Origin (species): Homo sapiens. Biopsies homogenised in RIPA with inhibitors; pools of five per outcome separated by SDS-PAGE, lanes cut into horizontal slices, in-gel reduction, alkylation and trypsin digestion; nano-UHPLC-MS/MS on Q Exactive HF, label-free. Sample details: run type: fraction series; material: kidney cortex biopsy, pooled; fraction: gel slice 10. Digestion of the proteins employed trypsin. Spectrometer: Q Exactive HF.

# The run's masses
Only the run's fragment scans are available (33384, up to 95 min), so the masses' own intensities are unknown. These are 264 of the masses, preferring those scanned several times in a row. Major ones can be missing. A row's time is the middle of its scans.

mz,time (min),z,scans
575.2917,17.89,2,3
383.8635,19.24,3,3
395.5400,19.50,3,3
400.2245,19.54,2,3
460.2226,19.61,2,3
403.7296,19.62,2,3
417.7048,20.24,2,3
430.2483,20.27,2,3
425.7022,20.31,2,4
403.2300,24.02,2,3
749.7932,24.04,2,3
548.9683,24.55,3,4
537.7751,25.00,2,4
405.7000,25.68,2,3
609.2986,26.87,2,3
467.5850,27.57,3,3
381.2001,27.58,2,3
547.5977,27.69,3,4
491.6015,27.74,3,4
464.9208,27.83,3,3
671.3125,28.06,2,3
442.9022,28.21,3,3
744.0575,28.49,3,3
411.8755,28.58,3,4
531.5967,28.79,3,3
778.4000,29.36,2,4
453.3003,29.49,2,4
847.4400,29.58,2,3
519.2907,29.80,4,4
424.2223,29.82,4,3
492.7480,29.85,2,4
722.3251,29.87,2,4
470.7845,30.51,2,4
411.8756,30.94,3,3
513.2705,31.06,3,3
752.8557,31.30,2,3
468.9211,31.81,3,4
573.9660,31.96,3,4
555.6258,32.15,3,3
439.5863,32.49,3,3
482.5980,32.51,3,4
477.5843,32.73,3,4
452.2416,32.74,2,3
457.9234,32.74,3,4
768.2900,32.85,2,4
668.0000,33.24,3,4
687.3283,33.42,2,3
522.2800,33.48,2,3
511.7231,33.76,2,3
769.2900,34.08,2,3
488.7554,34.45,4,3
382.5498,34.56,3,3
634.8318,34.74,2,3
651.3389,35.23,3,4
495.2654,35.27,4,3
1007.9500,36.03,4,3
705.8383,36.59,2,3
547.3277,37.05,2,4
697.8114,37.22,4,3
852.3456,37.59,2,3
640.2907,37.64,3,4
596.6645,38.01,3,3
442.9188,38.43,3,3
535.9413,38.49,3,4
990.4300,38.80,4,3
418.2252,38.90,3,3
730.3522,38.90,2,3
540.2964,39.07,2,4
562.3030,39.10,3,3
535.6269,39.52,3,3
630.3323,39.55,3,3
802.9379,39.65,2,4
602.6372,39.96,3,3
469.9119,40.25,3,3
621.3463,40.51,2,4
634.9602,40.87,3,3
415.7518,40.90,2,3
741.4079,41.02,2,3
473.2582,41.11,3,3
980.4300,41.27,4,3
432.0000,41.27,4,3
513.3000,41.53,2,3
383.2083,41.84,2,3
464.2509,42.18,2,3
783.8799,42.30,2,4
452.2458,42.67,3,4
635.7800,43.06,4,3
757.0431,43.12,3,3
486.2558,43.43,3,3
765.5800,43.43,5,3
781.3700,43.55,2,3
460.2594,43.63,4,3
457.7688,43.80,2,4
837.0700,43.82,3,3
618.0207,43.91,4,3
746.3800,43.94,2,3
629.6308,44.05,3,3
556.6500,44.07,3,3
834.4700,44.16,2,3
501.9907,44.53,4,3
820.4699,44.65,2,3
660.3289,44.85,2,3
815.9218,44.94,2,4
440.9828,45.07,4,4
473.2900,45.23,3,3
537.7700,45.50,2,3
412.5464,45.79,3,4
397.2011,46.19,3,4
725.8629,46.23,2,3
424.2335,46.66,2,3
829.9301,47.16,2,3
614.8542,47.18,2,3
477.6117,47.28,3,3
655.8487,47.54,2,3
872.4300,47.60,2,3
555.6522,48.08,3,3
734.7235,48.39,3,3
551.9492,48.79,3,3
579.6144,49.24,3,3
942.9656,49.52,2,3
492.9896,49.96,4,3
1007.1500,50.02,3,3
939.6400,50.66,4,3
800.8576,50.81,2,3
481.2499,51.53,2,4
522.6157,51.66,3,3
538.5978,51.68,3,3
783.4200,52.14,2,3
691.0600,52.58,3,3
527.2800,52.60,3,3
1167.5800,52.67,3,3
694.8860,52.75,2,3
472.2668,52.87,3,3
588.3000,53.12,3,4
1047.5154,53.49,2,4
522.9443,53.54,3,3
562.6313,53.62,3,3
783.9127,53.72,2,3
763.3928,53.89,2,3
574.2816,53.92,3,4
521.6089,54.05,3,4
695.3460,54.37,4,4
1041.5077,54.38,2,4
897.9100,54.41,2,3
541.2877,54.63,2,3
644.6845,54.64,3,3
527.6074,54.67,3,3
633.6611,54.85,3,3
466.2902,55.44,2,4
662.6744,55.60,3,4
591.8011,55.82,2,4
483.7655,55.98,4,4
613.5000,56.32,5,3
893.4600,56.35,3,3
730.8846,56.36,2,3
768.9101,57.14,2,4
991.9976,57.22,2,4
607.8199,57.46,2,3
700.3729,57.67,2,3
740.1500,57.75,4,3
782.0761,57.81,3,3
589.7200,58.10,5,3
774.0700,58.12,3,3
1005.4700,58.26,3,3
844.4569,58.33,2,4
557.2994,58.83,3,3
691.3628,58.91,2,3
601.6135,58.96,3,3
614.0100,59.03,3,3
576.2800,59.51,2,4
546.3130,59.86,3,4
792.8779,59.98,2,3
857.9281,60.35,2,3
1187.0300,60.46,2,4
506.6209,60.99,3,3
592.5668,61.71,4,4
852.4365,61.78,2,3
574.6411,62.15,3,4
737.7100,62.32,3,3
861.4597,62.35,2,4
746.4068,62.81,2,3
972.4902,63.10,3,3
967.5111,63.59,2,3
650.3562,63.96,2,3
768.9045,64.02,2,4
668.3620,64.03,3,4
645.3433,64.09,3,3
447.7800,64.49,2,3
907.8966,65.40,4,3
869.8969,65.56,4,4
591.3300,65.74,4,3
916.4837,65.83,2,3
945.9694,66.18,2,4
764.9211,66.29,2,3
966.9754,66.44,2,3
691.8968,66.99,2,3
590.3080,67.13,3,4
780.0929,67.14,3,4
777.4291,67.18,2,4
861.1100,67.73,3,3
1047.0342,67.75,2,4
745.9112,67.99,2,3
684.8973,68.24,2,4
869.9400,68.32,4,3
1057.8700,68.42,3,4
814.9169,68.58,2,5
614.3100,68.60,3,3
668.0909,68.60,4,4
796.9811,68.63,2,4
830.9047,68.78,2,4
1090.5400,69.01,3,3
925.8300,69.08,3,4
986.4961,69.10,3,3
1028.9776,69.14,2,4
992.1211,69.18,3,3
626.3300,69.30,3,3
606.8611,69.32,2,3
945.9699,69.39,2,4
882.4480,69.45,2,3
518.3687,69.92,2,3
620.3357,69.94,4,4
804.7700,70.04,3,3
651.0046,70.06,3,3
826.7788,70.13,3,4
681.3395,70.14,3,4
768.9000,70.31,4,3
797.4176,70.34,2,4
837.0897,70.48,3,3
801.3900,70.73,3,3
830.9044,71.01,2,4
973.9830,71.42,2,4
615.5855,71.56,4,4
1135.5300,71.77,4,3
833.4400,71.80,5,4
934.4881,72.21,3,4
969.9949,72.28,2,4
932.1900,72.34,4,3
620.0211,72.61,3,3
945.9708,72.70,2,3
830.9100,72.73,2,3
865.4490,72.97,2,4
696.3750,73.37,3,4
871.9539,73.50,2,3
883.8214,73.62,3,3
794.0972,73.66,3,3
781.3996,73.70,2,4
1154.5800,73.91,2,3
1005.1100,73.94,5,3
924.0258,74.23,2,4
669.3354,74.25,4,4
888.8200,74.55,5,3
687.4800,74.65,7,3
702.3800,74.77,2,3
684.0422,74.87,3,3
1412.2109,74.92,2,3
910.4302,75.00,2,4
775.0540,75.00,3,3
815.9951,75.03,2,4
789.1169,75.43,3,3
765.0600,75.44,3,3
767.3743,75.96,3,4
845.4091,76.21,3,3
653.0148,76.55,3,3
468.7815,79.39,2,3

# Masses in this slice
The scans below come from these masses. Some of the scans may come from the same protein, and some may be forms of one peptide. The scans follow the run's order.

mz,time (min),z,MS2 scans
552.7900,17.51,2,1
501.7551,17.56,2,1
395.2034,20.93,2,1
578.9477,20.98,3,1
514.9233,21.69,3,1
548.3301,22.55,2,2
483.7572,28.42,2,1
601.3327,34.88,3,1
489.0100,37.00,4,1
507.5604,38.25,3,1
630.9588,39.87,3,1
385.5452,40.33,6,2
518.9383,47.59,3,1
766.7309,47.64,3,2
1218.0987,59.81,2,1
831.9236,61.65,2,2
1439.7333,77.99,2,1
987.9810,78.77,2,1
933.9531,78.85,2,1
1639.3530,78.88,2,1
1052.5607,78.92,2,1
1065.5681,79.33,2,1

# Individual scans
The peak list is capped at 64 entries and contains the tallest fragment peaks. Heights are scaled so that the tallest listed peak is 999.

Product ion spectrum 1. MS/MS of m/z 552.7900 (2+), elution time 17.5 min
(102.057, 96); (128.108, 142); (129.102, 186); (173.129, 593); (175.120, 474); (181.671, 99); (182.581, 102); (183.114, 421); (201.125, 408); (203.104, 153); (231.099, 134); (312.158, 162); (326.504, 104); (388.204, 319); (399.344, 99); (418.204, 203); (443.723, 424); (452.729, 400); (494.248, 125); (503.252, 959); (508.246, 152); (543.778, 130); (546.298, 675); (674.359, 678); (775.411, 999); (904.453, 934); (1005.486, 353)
Marked peaks:
| m/z | ion |
|---|---|
| 775.411 | y6 |
| 503.252 | y8(2+) |
| 904.453 | y7 |
| 674.359 | y5 |
| 546.298 | y4 |
| 173.129 | a2 |
| 175.120 | y1 |
| 443.723 | y7-H2O(2+) |
| 183.114 | b2-H2O |
| 201.125 | b2 |
| 452.729 | y7(2+) |
| 1005.486 | y8 |
| 388.204 | y6(2+) |
| 418.204 | y3 |
| 312.158 | b3-H2O |
| 203.104 | internal TE-CO |
| 231.099 | internal TE |
| 543.778 | precursor-H2O(2+) |
| 494.248 | y8-H2O(2+) |
| 102.057 | Imm-E |
Shortlist: {"VTETQKNER": "90%"}
Source protein: Radixin (RDX, P35241)

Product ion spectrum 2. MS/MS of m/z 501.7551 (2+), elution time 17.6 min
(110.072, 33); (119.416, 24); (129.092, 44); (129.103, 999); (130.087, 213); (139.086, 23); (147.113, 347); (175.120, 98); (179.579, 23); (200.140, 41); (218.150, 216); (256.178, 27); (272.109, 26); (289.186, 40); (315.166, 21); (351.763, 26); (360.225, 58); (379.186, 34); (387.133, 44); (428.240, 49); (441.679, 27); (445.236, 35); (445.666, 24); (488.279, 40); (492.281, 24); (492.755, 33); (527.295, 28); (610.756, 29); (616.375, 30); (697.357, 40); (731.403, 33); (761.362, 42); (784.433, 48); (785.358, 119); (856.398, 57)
Marked peaks:
| m/z | ion |
|---|---|
| 129.103 | y1-H2O |
| 147.113 | y1 |
| 218.150 | y2 |
| 130.087 | y1-NH3 |
| 785.358 | b7 |
| 360.225 | y4 |
| 856.398 | b8 |
| 387.133 | b3 |
| 200.140 | y2-H2O |
| 488.279 | y5 |
| 289.186 | y3 |
| 492.755 | precursor-H2O(2+) |
| 731.403 | y7 |
| 616.375 | y6 |
| 272.109 | b2 |
Shortlist: {"C[+39.9949]KDKQAAAK": "75%"}
Source protein: Acetyl-coenzyme A synthetase 2-like, mitochondrial (ACSS1, Q9NUB1), if the peptide is right

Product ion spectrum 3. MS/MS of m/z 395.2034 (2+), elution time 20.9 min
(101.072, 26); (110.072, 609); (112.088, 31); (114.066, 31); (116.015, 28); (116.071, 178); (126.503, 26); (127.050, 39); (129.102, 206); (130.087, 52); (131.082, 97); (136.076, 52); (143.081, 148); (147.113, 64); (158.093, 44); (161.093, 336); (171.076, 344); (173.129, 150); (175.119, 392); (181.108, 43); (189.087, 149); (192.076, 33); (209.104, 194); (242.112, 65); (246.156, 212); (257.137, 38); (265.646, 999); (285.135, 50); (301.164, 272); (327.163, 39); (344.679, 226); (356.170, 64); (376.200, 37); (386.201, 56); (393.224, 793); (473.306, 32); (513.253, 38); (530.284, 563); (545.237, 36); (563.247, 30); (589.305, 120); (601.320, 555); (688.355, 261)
Marked peaks:
| m/z | ion |
|---|---|
| 265.646 | y4(2+) |
| 393.224 | y3 |
| 110.072 | Imm-H |
| 530.284 | y4 |
| 601.320 | y5 |
| 175.119 | y1 |
| 171.076 | b2-H2O |
| 161.093 | a2 |
| 301.164 | y5(2+) |
| 688.355 | y6 |
| 344.679 | y6(2+) |
| 246.156 | y2 |
| 209.104 | internal AH |
| 189.087 | b2 |
| 242.112 | b3-H2O |
| 356.170 | internal AHF |
| 386.201 | precursor-H2O(2+) |
| 285.135 | internal HF |
| 158.093 | y1-NH3 |
| 181.108 | internal AH-CO |
| 513.253 | y4-NH3 |
| 376.200 | y3-NH3 |
| 112.088 | Imm-R-NH3 |
Shortlist: {"TSAHFAR": "99%"}
Source protein: Ankyrin repeat domain-containing protein 13A (ANKRD13A, Q8IZ07)

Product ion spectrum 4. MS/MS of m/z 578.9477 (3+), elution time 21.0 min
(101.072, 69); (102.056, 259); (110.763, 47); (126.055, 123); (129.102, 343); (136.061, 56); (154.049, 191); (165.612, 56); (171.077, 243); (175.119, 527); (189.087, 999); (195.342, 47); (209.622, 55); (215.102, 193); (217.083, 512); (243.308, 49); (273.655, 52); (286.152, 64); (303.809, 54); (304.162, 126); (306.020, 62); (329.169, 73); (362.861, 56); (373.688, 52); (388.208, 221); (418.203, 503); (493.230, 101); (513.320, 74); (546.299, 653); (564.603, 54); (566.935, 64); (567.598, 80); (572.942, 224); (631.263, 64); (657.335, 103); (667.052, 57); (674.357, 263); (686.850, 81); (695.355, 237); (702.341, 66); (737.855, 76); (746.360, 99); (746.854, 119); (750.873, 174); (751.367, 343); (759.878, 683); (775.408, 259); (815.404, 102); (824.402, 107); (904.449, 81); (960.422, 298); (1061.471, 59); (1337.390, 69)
Relative to scan 1, this peptide measures about 630.26 Da heavier. Recurring here: scan 1's y1, y3, y4, y5, y6, y6(2+) and y7.
Marked peaks:
| m/z | ion |
|---|---|
| 189.087 | a2 |
| 759.878 | y12(2+) |
| 546.299 | y4 |
| 175.119 | y1 |
| 217.083 | b2 |
| 418.203 | y3 |
| 751.367 | y12-NH3(2+) |
| 960.422 | b8 |
| 674.357 | y5 |
| 775.408 | y6 |
| 102.056 | Imm-E |
| 695.355 | y11(2+) |
| 572.942 | precursor-H2O(3+) |
| 388.208 | y6(2+) |
| 750.873 | y12-H2O(2+) |
| 304.162 | y2 |
| 824.402 | y13(2+) |
| 657.335 | y5-NH3 |
| 815.404 | y13-H2O(2+) |
| 904.449 | y7 |
| 686.850 | y11-NH3(2+) |
| 329.169 | y5-NH3(2+) |
| 101.072 | Imm-Q |
| 286.152 | y2-H2O |
| 631.263 | b5 |
| 1061.471 | b9 |
| 273.655 | y4(2+) |
Shortlist: {"SEEERVTETQKNER": "99%"}
Source protein: Radixin (RDX, P35241)

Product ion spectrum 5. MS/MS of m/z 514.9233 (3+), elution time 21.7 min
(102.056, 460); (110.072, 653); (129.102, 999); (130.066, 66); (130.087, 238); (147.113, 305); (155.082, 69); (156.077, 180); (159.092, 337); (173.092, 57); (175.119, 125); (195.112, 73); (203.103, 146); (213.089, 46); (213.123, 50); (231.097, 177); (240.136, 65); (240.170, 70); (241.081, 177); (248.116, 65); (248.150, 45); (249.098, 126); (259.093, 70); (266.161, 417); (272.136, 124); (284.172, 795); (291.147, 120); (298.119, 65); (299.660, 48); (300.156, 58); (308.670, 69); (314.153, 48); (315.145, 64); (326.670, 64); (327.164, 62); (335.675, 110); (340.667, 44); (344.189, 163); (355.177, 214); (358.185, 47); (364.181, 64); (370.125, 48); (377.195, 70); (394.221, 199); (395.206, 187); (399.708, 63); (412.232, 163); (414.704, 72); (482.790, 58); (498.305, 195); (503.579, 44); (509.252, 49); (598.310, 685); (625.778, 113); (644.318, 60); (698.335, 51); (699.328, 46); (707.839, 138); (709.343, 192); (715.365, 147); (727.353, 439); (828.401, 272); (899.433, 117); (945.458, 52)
Marked peaks:
| m/z | ion |
|---|---|
| 129.102 | b2(2+) |
| 284.172 | y2 |
| 598.310 | y4 |
| 110.072 | Imm-H |
| 102.056 | Imm-E |
| 727.353 | y5 |
| 266.161 | y2-H2O |
| 159.092 | Imm-W |
| 147.113 | y1 |
| 828.401 | y6 |
| 130.087 | y1-NH3 |
| 355.177 | y5-H2O(2+) |
| 394.221 | y3-H2O |
| 709.343 | y5-H2O |
| 395.206 | y3-NH3 |
| 231.097 | internal TE |
| 241.081 | internal EE-H2O |
| 412.232 | y3 |
| 715.365 | b6 |
| 203.103 | internal TE-CO |
| 707.839 | y11(2+) |
| 291.147 | y4-NH3(2+) |
| 899.433 | y7 |
| 414.704 | y6(2+) |
| 259.093 | internal EE |
| 240.170 | b2-NH3 |
| 155.082 | internal AT-H2O |
| 315.145 | internal WQ |
| 364.181 | y5(2+) |
| 399.708 | b7-H2O(2+) |
| 644.318 | b5 |
| 173.092 | internal AT |
| 945.458 | b8 |
| 698.335 | b6-NH3 |
| 509.252 | precursor-NH3(3+) |
| 299.660 | y4(2+) |
| 314.153 | b5-NH3(2+) |
| 358.185 | b6(2+) |
| 213.089 | internal TE-H2O |
| 699.328 | y11-NH3(2+) |
Shortlist: {"KKEEEATEWQHK": "99%"}
Source protein: Radixin (RDX, P35241)

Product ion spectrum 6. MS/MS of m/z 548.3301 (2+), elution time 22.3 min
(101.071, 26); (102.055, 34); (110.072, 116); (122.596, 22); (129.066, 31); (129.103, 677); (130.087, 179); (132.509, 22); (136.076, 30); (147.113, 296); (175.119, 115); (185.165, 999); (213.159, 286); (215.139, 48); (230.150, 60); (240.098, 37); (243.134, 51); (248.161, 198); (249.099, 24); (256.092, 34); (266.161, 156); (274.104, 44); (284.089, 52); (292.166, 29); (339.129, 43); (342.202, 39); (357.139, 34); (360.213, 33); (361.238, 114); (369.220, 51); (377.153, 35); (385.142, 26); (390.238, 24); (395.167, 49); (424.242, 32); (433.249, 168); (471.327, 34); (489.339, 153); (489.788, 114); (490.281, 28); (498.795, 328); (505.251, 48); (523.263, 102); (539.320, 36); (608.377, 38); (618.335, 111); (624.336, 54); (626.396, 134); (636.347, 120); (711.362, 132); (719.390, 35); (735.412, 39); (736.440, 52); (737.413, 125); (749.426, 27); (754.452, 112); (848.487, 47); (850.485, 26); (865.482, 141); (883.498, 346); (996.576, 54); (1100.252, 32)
Marked peaks:
| m/z | ion |
|---|---|
| 185.165 | a2 |
| 129.103 | y1-H2O |
| 883.498 | y7 |
| 498.795 | y8(2+) |
| 147.113 | y1 |
| 213.159 | b2 |
| 248.161 | y2 |
| 130.087 | y1-NH3 |
| 433.249 | y7-H2O(2+) |
| 266.161 | internal HK |
| 489.339 | y4 |
| 865.482 | y7-H2O |
| 626.396 | y5 |
| 110.072 | Imm-H |
| 489.788 | y8-H2O(2+) |
| 361.238 | y3 |
| 754.452 | y6 |
| 523.263 | internal EQHK |
| 230.150 | y2-H2O |
| 996.576 | y8 |
| 736.440 | y6-H2O |
| 369.220 | y6-NH3(2+) |
| 243.134 | internal LE |
| 395.167 | internal EQH |
| 215.139 | internal LT |
| 848.487 | b7 |
| 735.412 | b6 |
| 342.202 | b3 |
| 608.377 | y5-H2O |
| 539.320 | precursor-H2O(2+) |
| 377.153 | internal EQH-H2O |
| 471.327 | y4-H2O |
| 102.055 | Imm-E |
| 490.281 | y8-NH3(2+) |
| 101.071 | Imm-Q |
Shortlist: {"VLEQHKLTK": "99%"}
Source protein: Radixin (RDX, P35241)

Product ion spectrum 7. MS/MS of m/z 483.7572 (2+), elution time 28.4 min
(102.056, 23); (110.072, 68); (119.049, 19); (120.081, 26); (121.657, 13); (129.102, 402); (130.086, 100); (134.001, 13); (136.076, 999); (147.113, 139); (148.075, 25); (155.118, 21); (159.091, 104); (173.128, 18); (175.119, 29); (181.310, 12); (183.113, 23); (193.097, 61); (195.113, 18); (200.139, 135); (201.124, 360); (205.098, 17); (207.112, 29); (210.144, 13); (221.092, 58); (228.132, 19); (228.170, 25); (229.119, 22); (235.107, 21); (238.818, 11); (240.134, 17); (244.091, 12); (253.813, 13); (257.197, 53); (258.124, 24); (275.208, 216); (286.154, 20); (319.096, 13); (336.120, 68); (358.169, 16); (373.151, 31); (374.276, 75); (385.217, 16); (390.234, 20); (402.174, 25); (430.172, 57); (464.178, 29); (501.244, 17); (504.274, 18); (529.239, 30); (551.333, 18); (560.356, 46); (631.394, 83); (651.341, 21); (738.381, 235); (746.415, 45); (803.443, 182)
Marked peaks:
| m/z | ion |
|---|---|
| 136.076 | Imm-Y |
| 129.102 | y1-H2O |
| 275.208 | y2 |
| 803.443 | y7 |
| 147.113 | y1 |
| 159.091 | Imm-W |
| 130.086 | y1-NH3 |
| 631.394 | y5 |
| 374.276 | y3 |
| 336.120 | b3 |
| 193.097 | a2 |
| 221.092 | b2 |
| 430.172 | internal GDAW |
| 257.197 | y2-H2O |
| 560.356 | y4 |
| 746.415 | y6 |
| 373.151 | internal DAW |
| 228.170 | internal VK |
| 258.124 | internal AW |
| 286.154 | internal WV |
| 244.091 | internal GDA |
Shortlist: {"YGDAWVKK": "99%"}
Source protein: Acetyl-coenzyme A synthetase 2-like, mitochondrial (ACSS1, Q9NUB1)

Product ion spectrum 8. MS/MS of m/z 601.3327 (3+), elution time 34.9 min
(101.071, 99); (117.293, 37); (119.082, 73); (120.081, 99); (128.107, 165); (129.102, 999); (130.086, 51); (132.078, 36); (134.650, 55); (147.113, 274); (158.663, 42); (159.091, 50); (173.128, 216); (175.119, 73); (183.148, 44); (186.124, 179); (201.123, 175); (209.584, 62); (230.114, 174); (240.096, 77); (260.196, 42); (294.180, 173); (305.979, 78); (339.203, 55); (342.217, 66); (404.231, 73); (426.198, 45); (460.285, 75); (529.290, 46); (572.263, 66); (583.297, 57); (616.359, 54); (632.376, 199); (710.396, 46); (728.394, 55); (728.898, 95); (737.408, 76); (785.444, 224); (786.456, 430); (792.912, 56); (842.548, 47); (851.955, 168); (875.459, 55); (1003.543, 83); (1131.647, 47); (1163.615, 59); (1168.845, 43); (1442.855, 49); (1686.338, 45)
Marked peaks:
| m/z | ion |
|---|---|
| 129.102 | y1-H2O |
| 147.113 | y1 |
| 173.128 | a2 |
| 632.376 | y5 |
| 201.123 | b2 |
| 294.180 | y2 |
| 851.955 | y14(2+) |
| 101.071 | Imm-Q |
| 120.081 | Imm-F |
| 728.898 | y12-NH3(2+) |
| 1003.543 | y8 |
| 737.408 | y12(2+) |
| 404.231 | y3-H2O |
| 572.263 | b5 |
| 792.912 | y13-NH3(2+) |
| 339.203 | internal PLQ |
| 875.459 | y7 |
| 728.394 | y12-H2O(2+) |
| 130.086 | y1-NH3 |
| 1131.647 | y9 |
Shortlist: {"VTQQDVKKENPLQFK": "99%"}
Source protein: Radixin (RDX, P35241)

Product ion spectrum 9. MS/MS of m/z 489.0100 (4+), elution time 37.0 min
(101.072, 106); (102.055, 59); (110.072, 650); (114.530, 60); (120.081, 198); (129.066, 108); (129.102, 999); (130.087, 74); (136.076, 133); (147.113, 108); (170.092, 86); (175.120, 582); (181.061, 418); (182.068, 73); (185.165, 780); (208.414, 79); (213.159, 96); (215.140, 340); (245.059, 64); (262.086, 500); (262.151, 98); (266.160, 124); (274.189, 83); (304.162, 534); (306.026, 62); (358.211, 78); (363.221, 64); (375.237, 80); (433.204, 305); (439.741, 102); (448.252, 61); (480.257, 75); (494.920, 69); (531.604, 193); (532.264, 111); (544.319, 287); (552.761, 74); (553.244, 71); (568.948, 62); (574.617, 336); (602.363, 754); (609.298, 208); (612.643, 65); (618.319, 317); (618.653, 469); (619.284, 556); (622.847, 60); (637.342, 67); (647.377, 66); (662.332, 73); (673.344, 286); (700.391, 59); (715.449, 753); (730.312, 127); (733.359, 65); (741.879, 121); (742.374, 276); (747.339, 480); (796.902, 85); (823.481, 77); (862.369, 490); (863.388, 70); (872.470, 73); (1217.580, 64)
Marked peaks:
| m/z | ion |
|---|---|
| 185.165 | a2 |
| 110.072 | Imm-H |
| 175.120 | y1 |
| 619.284 | y4 |
| 304.162 | y2 |
| 862.369 | y6 |
| 747.339 | y5 |
| 618.653 | y14(3+) iso1 |
| 618.319 | y14(3+) |
| 433.204 | y3 |
| 673.344 | y10(2+) |
| 742.374 | y11(2+) iso1 |
| 609.298 | y9(2+) |
| 730.312 | y5-NH3 |
| 266.160 | internal HK |
| 741.879 | y11(2+) |
| 101.072 | Imm-Q |
| 213.159 | b2 |
| 796.902 | y12-H2O(2+) |
| 552.761 | y8(2+) |
| 494.920 | y11(3+) |
| 733.359 | y11-NH3(2+) |
| 1217.580 | y9 |
| 102.055 | Imm-E |
Shortlist: {"VLEQHKLNKDQWEER via the M+1 peak": "90%"}
Source protein: Moesin (MSN, P26038)

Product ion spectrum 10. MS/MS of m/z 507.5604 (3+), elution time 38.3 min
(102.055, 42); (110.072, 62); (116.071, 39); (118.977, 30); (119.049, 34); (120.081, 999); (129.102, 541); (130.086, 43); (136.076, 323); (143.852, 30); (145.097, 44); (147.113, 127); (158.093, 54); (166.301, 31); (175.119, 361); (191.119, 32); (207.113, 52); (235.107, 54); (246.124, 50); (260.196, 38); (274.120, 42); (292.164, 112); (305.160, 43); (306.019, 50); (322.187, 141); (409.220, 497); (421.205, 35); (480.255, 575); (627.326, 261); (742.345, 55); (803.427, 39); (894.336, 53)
Marked peaks:
| m/z | ion |
|---|---|
| 120.081 | Imm-F |
| 480.255 | y4 |
| 409.220 | y3 |
| 175.119 | y1 |
| 136.076 | Imm-Y |
| 627.326 | y5 |
| 322.187 | y2 |
| 292.164 | b2 |
| 742.345 | y6 |
| 235.107 | internal SF |
| 158.093 | y1-NH3 |
| 894.336 | b7 |
| 207.113 | internal SF-CO |
| 305.160 | y2-NH3 |
| 102.055 | Imm-E |
| 421.205 | b3 |
Shortlist: {"YKEENDDFASFR": "98%"}
Source protein: Histidine-rich glycoprotein (HRG, P04196)

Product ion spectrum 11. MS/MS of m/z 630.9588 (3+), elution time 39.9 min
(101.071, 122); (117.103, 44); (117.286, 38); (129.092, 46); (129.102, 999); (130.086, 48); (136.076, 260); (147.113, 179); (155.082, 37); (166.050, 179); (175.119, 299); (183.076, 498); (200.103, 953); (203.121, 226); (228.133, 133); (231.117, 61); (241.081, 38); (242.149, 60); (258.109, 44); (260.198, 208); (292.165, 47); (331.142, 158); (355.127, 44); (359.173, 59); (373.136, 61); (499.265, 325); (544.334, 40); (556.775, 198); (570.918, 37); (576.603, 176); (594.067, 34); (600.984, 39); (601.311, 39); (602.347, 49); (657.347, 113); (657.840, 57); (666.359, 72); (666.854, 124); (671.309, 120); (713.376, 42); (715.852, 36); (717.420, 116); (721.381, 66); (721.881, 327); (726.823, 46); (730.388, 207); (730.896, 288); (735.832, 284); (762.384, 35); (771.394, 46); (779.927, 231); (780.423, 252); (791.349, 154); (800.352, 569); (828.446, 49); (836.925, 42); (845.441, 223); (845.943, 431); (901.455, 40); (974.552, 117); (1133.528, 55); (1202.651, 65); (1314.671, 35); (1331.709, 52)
Marked peaks:
| m/z | ion |
|---|---|
| 800.352 | y13(2+) |
| 499.265 | y8(2+) |
| 175.119 | y1 |
| 735.832 | y12(2+) |
| 136.076 | Imm-Y |
| 556.775 | y9(2+) |
| 576.603 | y14(3+) |
| 791.349 | y13-H2O(2+) |
| 671.309 | y11(2+) |
| 373.136 | internal EEN |
| 292.165 | b2 |
| 726.823 | y12-H2O(2+) |
| 355.127 | internal EEN-H2O |
| 762.384 | y6-NH3 |
Shortlist: {"YKEENDDFASFRVDR": "90%"}
Source protein: Histidine-rich glycoprotein (HRG, P04196)

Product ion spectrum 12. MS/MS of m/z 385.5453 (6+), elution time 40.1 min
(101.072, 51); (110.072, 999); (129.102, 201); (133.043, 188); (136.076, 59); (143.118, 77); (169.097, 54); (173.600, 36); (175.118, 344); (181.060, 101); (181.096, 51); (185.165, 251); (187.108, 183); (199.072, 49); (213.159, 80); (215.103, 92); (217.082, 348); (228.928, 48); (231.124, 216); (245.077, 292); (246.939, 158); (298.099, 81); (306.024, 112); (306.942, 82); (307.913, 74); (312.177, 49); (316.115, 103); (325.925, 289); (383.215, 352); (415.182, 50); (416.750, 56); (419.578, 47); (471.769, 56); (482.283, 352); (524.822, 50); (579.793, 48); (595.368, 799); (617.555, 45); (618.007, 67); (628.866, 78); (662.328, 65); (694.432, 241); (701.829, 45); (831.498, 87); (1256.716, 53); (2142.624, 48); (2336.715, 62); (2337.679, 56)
Marked peaks:
| m/z | ion |
|---|---|
| 110.072 | Imm-H |
| 595.368 | y5 |
| 383.215 | y3 |
| 482.283 | y4 |
| 217.082 | internal DE-CO |
| 175.118 | y1 |
| 245.077 | internal DE |
| 185.165 | a2 |
| 694.432 | y6 |
| 133.043 | Imm-C(cam) |
| 187.108 | internal VD-CO |
| 316.115 | internal DEA |
| 215.103 | internal VD |
| 831.498 | y7 |
| 213.159 | b2 |
| 628.866 | y11(2+) |
| 618.007 | y16(3+) |
| 471.769 | y8-NH3(2+) |
| 1256.716 | y11 |
| 101.072 | Imm-Q |
| 415.182 | internal VDEA |
| 312.177 | y2 |
| 419.578 | y11(3+) |
Shortlist: {"IVDEAVKHC[+57.0215]PTVQHVLVAHR": "99%"}
Source protein: Acetyl-coenzyme A synthetase 2-like, mitochondrial (ACSS1, Q9NUB1)

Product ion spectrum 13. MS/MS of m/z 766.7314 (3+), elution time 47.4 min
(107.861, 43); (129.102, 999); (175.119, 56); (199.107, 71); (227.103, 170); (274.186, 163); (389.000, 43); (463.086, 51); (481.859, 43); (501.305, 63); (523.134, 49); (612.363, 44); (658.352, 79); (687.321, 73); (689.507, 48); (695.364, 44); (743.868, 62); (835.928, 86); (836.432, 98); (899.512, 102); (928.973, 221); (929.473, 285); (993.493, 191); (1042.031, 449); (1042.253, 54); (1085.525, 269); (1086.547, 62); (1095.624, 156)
Marked peaks:
| m/z | ion |
|---|---|
| 1042.031 | y18(2+) |
| 929.473 | y16(2+) iso1 |
| 1085.525 | y19(2+) |
| 928.973 | y16(2+) |
| 993.493 | y17(2+) |
| 227.103 | internal PE |
| 274.186 | y2 |
| 836.432 | y14(2+) iso1 |
| 835.928 | y14(2+) |
| 658.352 | y6 |
| 687.321 | y11(2+) |
| 199.107 | b2-NH3 |
| 743.868 | y12(2+) |
| 175.119 | y1 |
Shortlist: {"KSPESVALIWERDEPGTEVR": "99%"}
Source protein: Acetyl-coenzyme A synthetase 2-like, mitochondrial (ACSS1, Q9NUB1)

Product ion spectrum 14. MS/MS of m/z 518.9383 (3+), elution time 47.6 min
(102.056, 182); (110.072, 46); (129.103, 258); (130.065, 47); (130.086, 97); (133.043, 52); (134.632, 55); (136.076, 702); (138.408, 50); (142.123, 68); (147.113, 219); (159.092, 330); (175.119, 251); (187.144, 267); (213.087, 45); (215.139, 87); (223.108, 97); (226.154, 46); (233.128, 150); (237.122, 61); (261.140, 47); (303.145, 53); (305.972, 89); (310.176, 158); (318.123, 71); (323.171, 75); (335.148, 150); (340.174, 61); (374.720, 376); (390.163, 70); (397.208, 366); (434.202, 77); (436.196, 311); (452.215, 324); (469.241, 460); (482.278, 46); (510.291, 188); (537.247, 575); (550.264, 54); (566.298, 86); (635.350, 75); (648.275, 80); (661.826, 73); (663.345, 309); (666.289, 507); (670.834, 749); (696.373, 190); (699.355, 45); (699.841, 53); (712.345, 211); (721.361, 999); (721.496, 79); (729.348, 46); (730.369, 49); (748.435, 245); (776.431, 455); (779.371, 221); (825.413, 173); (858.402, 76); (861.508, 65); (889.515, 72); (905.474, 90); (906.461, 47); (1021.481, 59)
Marked peaks:
| m/z | ion |
|---|---|
| 721.361 | y11(2+) |
| 670.834 | y10(2+) |
| 136.076 | Imm-Y |
| 537.247 | y4 |
| 666.289 | y5 |
| 776.431 | b6 |
| 436.196 | y3 |
| 663.345 | b5 |
| 187.144 | a2 |
| 175.119 | y1 |
| 748.435 | a6 |
| 779.371 | y6 |
| 712.345 | y11-H2O(2+) |
| 102.056 | Imm-E |
| 335.148 | y2 |
| 215.139 | b2 |
| 648.275 | y5-H2O |
| 323.171 | b5-H2O(2+) |
| 635.350 | a5 |
| 661.826 | y10-H2O(2+) |
| 889.515 | b7 |
| 318.123 | y2-NH3 |
| 550.264 | internal TYRE |
| 133.043 | Imm-C(cam) |
Shortlist: {"ITYRELLETTC[+57.0215]R": "99%"}
Source protein: Acetyl-coenzyme A synthetase 2-like, mitochondrial (ACSS1, Q9NUB1)
Likely interfering peptide: KPDQPYEWLSYK, 3+, precursor 518.59. Ions: y1 147.113, b2 226.154, y2 310.176, y3 397.208, b4 469.241, y4 510.291, b5 566.298, y5 696.373, y6 825.413, b7 858.402

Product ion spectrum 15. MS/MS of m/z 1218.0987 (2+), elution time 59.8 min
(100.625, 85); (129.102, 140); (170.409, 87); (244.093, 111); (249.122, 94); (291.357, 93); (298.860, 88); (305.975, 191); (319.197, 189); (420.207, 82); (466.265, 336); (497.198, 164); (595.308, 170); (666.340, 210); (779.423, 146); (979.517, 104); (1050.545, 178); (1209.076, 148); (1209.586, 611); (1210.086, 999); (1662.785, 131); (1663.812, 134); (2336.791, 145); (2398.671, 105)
Marked peaks:
| m/z | ion |
|---|---|
| 1210.086 | precursor-NH3(2+) iso1 |
| 1209.586 | precursor-NH3(2+) |
| 466.265 | y4 |
| 666.340 | y6 |
| 319.197 | y3 |
| 1050.545 | y10 |
| 595.308 | y5 |
| 497.198 | b5-NH3 |
| 779.423 | y7 |
| 129.102 | y1-H2O |
| 244.093 | internal DQ |
| 979.517 | y9 |
| 249.122 | internal FT |
Shortlist: {"QAADQMKNQEQLAAELAEFTAK": "90%"}
Source protein: Radixin (RDX, P35241)

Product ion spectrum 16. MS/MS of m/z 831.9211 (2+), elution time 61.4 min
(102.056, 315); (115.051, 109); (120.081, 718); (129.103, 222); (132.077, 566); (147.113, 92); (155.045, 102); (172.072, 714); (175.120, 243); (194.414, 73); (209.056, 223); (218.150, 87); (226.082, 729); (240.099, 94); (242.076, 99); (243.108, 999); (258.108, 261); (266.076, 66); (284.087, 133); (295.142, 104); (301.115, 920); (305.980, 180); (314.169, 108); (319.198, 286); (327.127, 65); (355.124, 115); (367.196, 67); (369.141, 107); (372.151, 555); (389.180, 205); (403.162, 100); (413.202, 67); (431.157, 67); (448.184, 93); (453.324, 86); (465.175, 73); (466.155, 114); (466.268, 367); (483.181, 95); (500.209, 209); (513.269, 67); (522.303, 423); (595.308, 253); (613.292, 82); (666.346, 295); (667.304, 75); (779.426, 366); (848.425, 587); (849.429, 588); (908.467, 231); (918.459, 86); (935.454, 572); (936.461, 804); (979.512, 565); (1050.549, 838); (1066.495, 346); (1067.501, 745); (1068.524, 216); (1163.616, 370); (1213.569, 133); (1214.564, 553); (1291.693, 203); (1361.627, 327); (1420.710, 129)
Against scan 15, the neutral mass is about 772.36 Da lighter. Recurring here: scan 15's y3, y4, y5, y6, y7, y9 and y10.
Marked peaks:
| m/z | ion |
|---|---|
| 243.108 | b2 |
| 1050.549 | y10 |
| 226.082 | b2-NH3 |
| 120.081 | Imm-F |
| 979.512 | y9 |
| 372.151 | b3 |
| 1163.616 | y11 |
| 466.268 | y4 |
| 779.426 | y7 |
| 102.056 | Imm-E |
| 666.346 | y6 |
| 319.198 | y3 |
| 258.108 | internal QE |
| 595.308 | y5 |
| 908.467 | y8 |
| 129.103 | y1-H2O |
| 1068.524 | b10 |
| 500.209 | b4 |
| 1291.693 | y12 |
| 1420.710 | y13 |
| 355.124 | b3-NH3 |
| 314.169 | internal AEL |
| 483.181 | b4-NH3 |
| 240.099 | internal QE-H2O |
| 147.113 | y1 |
| 218.150 | y2 |
| 613.292 | b5 |
| 667.304 | b6-NH3 |
Shortlist: {"NQEQLAAELAEFTAK": "99%"}
Source protein: Radixin (RDX, P35241)
Likely interfering peptide: NGEFFMSPNDFVTR, 2+, precursor 830.87. Ions: b2 172.072, y1 175.120, b3 301.115, b4 448.184, y4 522.303, y7 848.425, y8 935.454, y9 1066.495, y10 1213.569

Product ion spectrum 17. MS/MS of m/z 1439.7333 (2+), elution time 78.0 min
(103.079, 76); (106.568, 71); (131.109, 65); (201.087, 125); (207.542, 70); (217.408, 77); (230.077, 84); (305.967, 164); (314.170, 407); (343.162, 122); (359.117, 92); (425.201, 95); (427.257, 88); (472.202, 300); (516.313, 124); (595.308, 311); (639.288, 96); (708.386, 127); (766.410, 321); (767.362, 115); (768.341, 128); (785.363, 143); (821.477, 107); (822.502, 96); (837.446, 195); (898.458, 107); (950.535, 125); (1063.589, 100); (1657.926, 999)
Marked peaks:
| m/z | ion |
|---|---|
| 1657.926 | y16 |
| 314.170 | b3 |
| 766.410 | y7 |
| 595.308 | internal PPETAV |
| 472.202 | internal LNDE |
| 837.446 | y8 |
| 785.363 | b7 |
| 768.341 | b7-NH3 |
| 201.087 | b2 |
| 950.535 | y9 |
| 516.313 | y5 |
| 343.162 | internal LND |
| 767.362 | b7-H2O |
| 898.458 | b8 |
| 639.288 | b6-NH3 |
| 425.201 | internal PPET |
| 427.257 | b4 |
| 230.077 | internal ND |
Shortlist: {"EAILNDEIYC[+57.0215]PPETAVLLASYAVQAK": "90%"}
Source protein: Radixin (RDX, P35241)

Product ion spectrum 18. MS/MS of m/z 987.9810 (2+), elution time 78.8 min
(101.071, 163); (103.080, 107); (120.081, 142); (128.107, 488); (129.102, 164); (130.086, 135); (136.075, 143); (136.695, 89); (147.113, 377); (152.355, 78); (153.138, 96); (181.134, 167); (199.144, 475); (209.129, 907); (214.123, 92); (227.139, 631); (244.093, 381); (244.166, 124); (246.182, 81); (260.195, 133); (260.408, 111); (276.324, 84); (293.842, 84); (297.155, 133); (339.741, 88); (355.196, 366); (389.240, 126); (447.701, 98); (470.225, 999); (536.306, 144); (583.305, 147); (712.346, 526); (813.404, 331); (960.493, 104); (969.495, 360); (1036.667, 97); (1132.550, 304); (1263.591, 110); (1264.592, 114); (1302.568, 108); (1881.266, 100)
Marked peaks:
| m/z | ion |
|---|---|
| 470.225 | b4 |
| 209.129 | b2-H2O |
| 227.139 | b2 |
| 712.346 | b6 |
| 128.107 | a1 |
| 199.144 | a2 |
| 244.093 | internal QD |
| 147.113 | y1 |
| 355.196 | b3 |
| 969.495 | y8 |
| 813.404 | y6 |
| 1132.550 | y9 |
| 129.102 | y1-H2O |
| 101.071 | Imm-Q |
| 583.305 | b5 |
| 536.306 | y4 |
| 136.075 | Imm-Y |
| 120.081 | Imm-F |
| 130.086 | y1-NH3 |
| 260.195 | y2 |
| 389.240 | y3 |
| 1264.592 | y10 iso1 |
| 1263.591 | y10 |
Shortlist: {"[+42.0106]-IAQDLEMYGVNYFEIK": "90%"}
Source protein: Radixin (RDX, P35241)

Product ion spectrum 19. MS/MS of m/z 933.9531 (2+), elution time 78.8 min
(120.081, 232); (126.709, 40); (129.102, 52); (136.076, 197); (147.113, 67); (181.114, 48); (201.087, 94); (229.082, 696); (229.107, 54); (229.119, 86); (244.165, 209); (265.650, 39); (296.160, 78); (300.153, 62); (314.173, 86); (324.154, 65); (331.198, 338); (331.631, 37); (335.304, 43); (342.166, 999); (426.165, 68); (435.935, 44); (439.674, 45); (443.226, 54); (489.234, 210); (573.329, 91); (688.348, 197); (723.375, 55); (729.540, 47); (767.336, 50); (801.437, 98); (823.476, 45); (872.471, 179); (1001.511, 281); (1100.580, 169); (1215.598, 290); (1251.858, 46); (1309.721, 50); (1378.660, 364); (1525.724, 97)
Marked peaks:
| m/z | ion |
|---|---|
| 342.166 | b3 |
| 229.082 | b2 |
| 1378.660 | y12 |
| 331.198 | y3 |
| 1215.598 | y11 |
| 1001.511 | y9 |
| 120.081 | Imm-F |
| 489.234 | b4 |
| 244.165 | y2 |
| 136.076 | Imm-Y |
| 688.348 | y6 |
| 872.471 | y8 |
| 1100.580 | y10 |
| 801.437 | y7 |
| 1525.724 | y13 |
| 201.087 | a2 |
| 573.329 | y5 |
| 314.173 | a3 |
| 229.119 | internal DL |
| 426.165 | internal FYD |
| 147.113 | y1 |
| 324.154 | b3-H2O |
| 300.153 | internal VEA |
| 129.102 | y1-H2O |
| 767.336 | b6 |
Shortlist: {"[+42.0106]-ADLFYDVEALDLESPK": "85%"}
Source protein: Histidine-rich glycoprotein (HRG, P04196)

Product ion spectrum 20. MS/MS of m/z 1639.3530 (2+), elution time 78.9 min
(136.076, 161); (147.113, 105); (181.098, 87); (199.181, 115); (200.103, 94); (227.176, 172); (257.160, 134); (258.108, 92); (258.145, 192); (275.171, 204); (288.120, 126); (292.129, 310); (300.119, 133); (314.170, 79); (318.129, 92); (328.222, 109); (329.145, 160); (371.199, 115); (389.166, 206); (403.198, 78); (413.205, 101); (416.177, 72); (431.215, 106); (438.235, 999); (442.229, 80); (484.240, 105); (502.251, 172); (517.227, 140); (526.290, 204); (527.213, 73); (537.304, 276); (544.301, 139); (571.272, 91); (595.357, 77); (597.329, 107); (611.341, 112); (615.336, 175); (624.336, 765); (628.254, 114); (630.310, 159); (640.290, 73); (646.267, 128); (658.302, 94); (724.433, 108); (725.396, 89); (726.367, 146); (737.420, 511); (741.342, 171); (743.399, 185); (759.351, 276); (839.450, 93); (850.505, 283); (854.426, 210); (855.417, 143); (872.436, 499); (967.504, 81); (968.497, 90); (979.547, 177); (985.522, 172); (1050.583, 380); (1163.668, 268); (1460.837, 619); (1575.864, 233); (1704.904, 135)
Marked peaks:
| m/z | ion |
|---|---|
| 438.235 | y3 |
| 624.336 | y5 |
| 1460.837 | y13 |
| 737.420 | y6 |
| 872.436 | b8 |
| 1050.583 | y9 |
| 292.129 | internal YQ |
| 850.505 | y7 |
| 537.304 | y4 |
| 1163.668 | y10 |
| 1575.864 | y14 |
| 854.426 | b8-H2O |
| 389.166 | internal TSEA |
| 275.171 | y2 |
| 526.290 | b5-H2O |
| 258.145 | y2-NH3 |
| 743.399 | b7 |
| 979.547 | y8 |
| 615.336 | b6 |
| 985.522 | b9 |
| 227.176 | b2 |
| 136.076 | Imm-Y |
| 329.145 | internal EAQ |
| 726.367 | b7-NH3 |
| 855.417 | b8-NH3 |
| 544.301 | b5 |
| 1704.904 | y15 |
| 257.160 | y2-H2O |
| 300.119 | internal DPS |
| 288.120 | internal SEA |
| 199.181 | a2 |
| 611.341 | internal PSIIAE |
| 328.222 | b3 |
| 597.329 | b6-H2O |
| 431.215 | internal ITSE |
| 147.113 | y1 |
| 413.205 | internal DPSI |
| 200.103 | internal AQ |
| 258.108 | internal QE |
| 318.129 | internal TSE |
| 968.497 | b9-NH3 |
| 967.504 | b9-H2O |
| 442.229 | internal AQEL |
| 314.170 | internal IAE |
| 416.177 | internal SEAQ |
Shortlist: {"IITSEAQELGDTTTLEDPSIIAEILSVYQK": "99%"}
Source protein: Acetyl-coenzyme A synthetase 2-like, mitochondrial (ACSS1, Q9NUB1)

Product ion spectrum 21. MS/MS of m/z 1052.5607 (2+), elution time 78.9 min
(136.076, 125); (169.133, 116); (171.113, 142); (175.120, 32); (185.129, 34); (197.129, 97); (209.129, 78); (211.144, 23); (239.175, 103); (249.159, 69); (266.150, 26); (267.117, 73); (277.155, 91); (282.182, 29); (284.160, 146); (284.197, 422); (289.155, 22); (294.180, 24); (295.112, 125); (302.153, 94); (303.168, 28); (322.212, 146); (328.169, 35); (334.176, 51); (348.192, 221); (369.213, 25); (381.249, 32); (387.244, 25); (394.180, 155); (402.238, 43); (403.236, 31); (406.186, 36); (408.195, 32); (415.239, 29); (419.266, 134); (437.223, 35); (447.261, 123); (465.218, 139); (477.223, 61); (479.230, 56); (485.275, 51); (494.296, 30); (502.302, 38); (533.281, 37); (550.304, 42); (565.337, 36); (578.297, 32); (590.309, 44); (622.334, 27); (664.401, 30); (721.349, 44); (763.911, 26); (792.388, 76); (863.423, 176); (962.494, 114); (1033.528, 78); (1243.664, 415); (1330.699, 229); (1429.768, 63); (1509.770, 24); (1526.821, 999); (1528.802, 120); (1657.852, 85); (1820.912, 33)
Marked peaks:
| m/z | ion |
|---|---|
| 1526.821 | y15 |
| 284.197 | b3 |
| 1243.664 | y12 |
| 1330.699 | y13 |
| 348.192 | internal AIY |
| 863.423 | y8 |
| 284.160 | internal PVS |
| 171.113 | b2 |
| 419.266 | a4 |
| 136.076 | Imm-Y |
| 295.112 | internal YM |
| 447.261 | b4 |
| 169.133 | internal PV-CO |
| 962.494 | y9 |
| 197.129 | internal PV |
| 277.155 | internal IY |
| 1657.852 | y16 |
| 1033.528 | y10 |
| 792.388 | y7 |
| 267.117 | internal YM-CO |
| 249.159 | internal IY-CO |
| 1429.768 | y14 |
| 477.223 | y4 |
| 479.230 | internal AIYM |
| 590.309 | y5 |
| 721.349 | y6 |
| 550.304 | a5 |
| 565.337 | internal PVSPLA |
| 406.186 | y3 |
| 328.169 | internal MPV |
| 185.129 | internal AI |
| 1820.912 | y17 |
| 578.297 | b5 |
| 175.120 | y1 |
| 381.249 | internal PLAV |
| 408.195 | internal IYM |
| 494.296 | internal PVSPL |
| 282.182 | internal PLA |
| 622.334 | y12(2+) |
| 763.911 | y15(2+) |
| 266.150 | internal PVS-H2O |
| 369.213 | internal SPLA |
| 211.144 | internal PL |
Shortlist: {"VAIYMPVSPLAVAAMLAC[+57.0215]AR": "99%"}
Source protein: Acetyl-coenzyme A synthetase 2-like, mitochondrial (ACSS1, Q9NUB1)

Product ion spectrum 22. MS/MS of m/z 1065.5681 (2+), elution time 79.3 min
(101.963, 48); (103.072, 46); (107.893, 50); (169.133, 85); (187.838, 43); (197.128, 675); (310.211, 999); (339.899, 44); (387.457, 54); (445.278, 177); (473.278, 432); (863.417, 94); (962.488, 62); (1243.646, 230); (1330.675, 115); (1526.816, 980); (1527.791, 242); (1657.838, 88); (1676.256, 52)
Marked peaks:
| m/z | ion |
|---|---|
| 310.211 | b3 |
| 1526.816 | y15 |
| 197.128 | b2 |
| 473.278 | b4 |
| 1243.646 | y12 |
| 445.278 | a4 |
| 1330.675 | y13 |
| 863.417 | y8 |
| 1657.838 | y16 |
| 169.133 | a2 |
| 962.488 | y9 |
Shortlist: {"[+26.0157]-VAIYMPVSPLAVAAMLAC[+57.0215]AR": "40%"}
Source protein: Acetyl-coenzyme A synthetase 2-like, mitochondrial (ACSS1, Q9NUB1), if the peptide is right

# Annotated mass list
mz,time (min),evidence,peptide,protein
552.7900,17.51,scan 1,VTETQKNER,RDX
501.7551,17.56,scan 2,C[+39.9949]KDKQAAAK (uncertain),"ACSS1, if the peptide is right"
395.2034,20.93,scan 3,TSAHFAR,ANKRD13A
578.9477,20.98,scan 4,SEEERVTETQKNER,RDX
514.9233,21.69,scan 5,KKEEEATEWQHK,RDX
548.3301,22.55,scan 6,VLEQHKLTK,RDX
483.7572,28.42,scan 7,YGDAWVKK,ACSS1
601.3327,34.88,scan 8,VTQQDVKKENPLQFK,RDX
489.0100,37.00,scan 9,VLEQHKLNKDQWEER via the M+1 peak,MSN
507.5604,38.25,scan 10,YKEENDDFASFR,HRG
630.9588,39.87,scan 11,YKEENDDFASFRVDR,HRG
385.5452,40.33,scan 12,IVDEAVKHC[+57.0215]PTVQHVLVAHR,ACSS1
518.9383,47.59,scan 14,ITYRELLETTC[+57.0215]R,ACSS1
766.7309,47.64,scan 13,KSPESVALIWERDEPGTEVR,ACSS1
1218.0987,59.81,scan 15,QAADQMKNQEQLAAELAEFTAK,RDX
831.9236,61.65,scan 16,NQEQLAAELAEFTAK,RDX
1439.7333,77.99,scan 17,EAILNDEIYC[+57.0215]PPETAVLLASYAVQAK,RDX
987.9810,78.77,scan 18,[+42.0106]-IAQDLEMYGVNYFEIK,RDX
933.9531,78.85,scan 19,[+42.0106]-ADLFYDVEALDLESPK,HRG
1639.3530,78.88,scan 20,IITSEAQELGDTTTLEDPSIIAEILSVYQK,ACSS1
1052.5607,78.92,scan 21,VAIYMPVSPLAVAAMLAC[+57.0215]AR,ACSS1
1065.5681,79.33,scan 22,[+26.0157]-VAIYMPVSPLAVAAMLAC[+57.0215]AR (only a guess),"ACSS1, if the peptide is right"

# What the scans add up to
- Scans 1, 4, 5, 6, 8, 15, 16, 17 and 18: 9 peptides of Radixin (RDX, P35241). These scans cover residues 65-79, 108-133, 157-165, 194-209, 406-427, 437-448 and 510-523 of its 583 residues.
- Scans 7, 12, 13, 14, 20 and 21: 6 peptides of Acetyl-coenzyme A synthetase 2-like, mitochondrial (ACSS1, Q9NUB1). These scans cover residues 121-152, 168-187, 234-253, 397-404 and 651-680 of its 689 residues. Scans 2 and 22 may belong here too.
- Scans 10, 11 and 19: 3 peptides of Histidine-rich glycoprotein (HRG, P04196). These scans cover residues 165-179 and 220-235 of its 525 residues.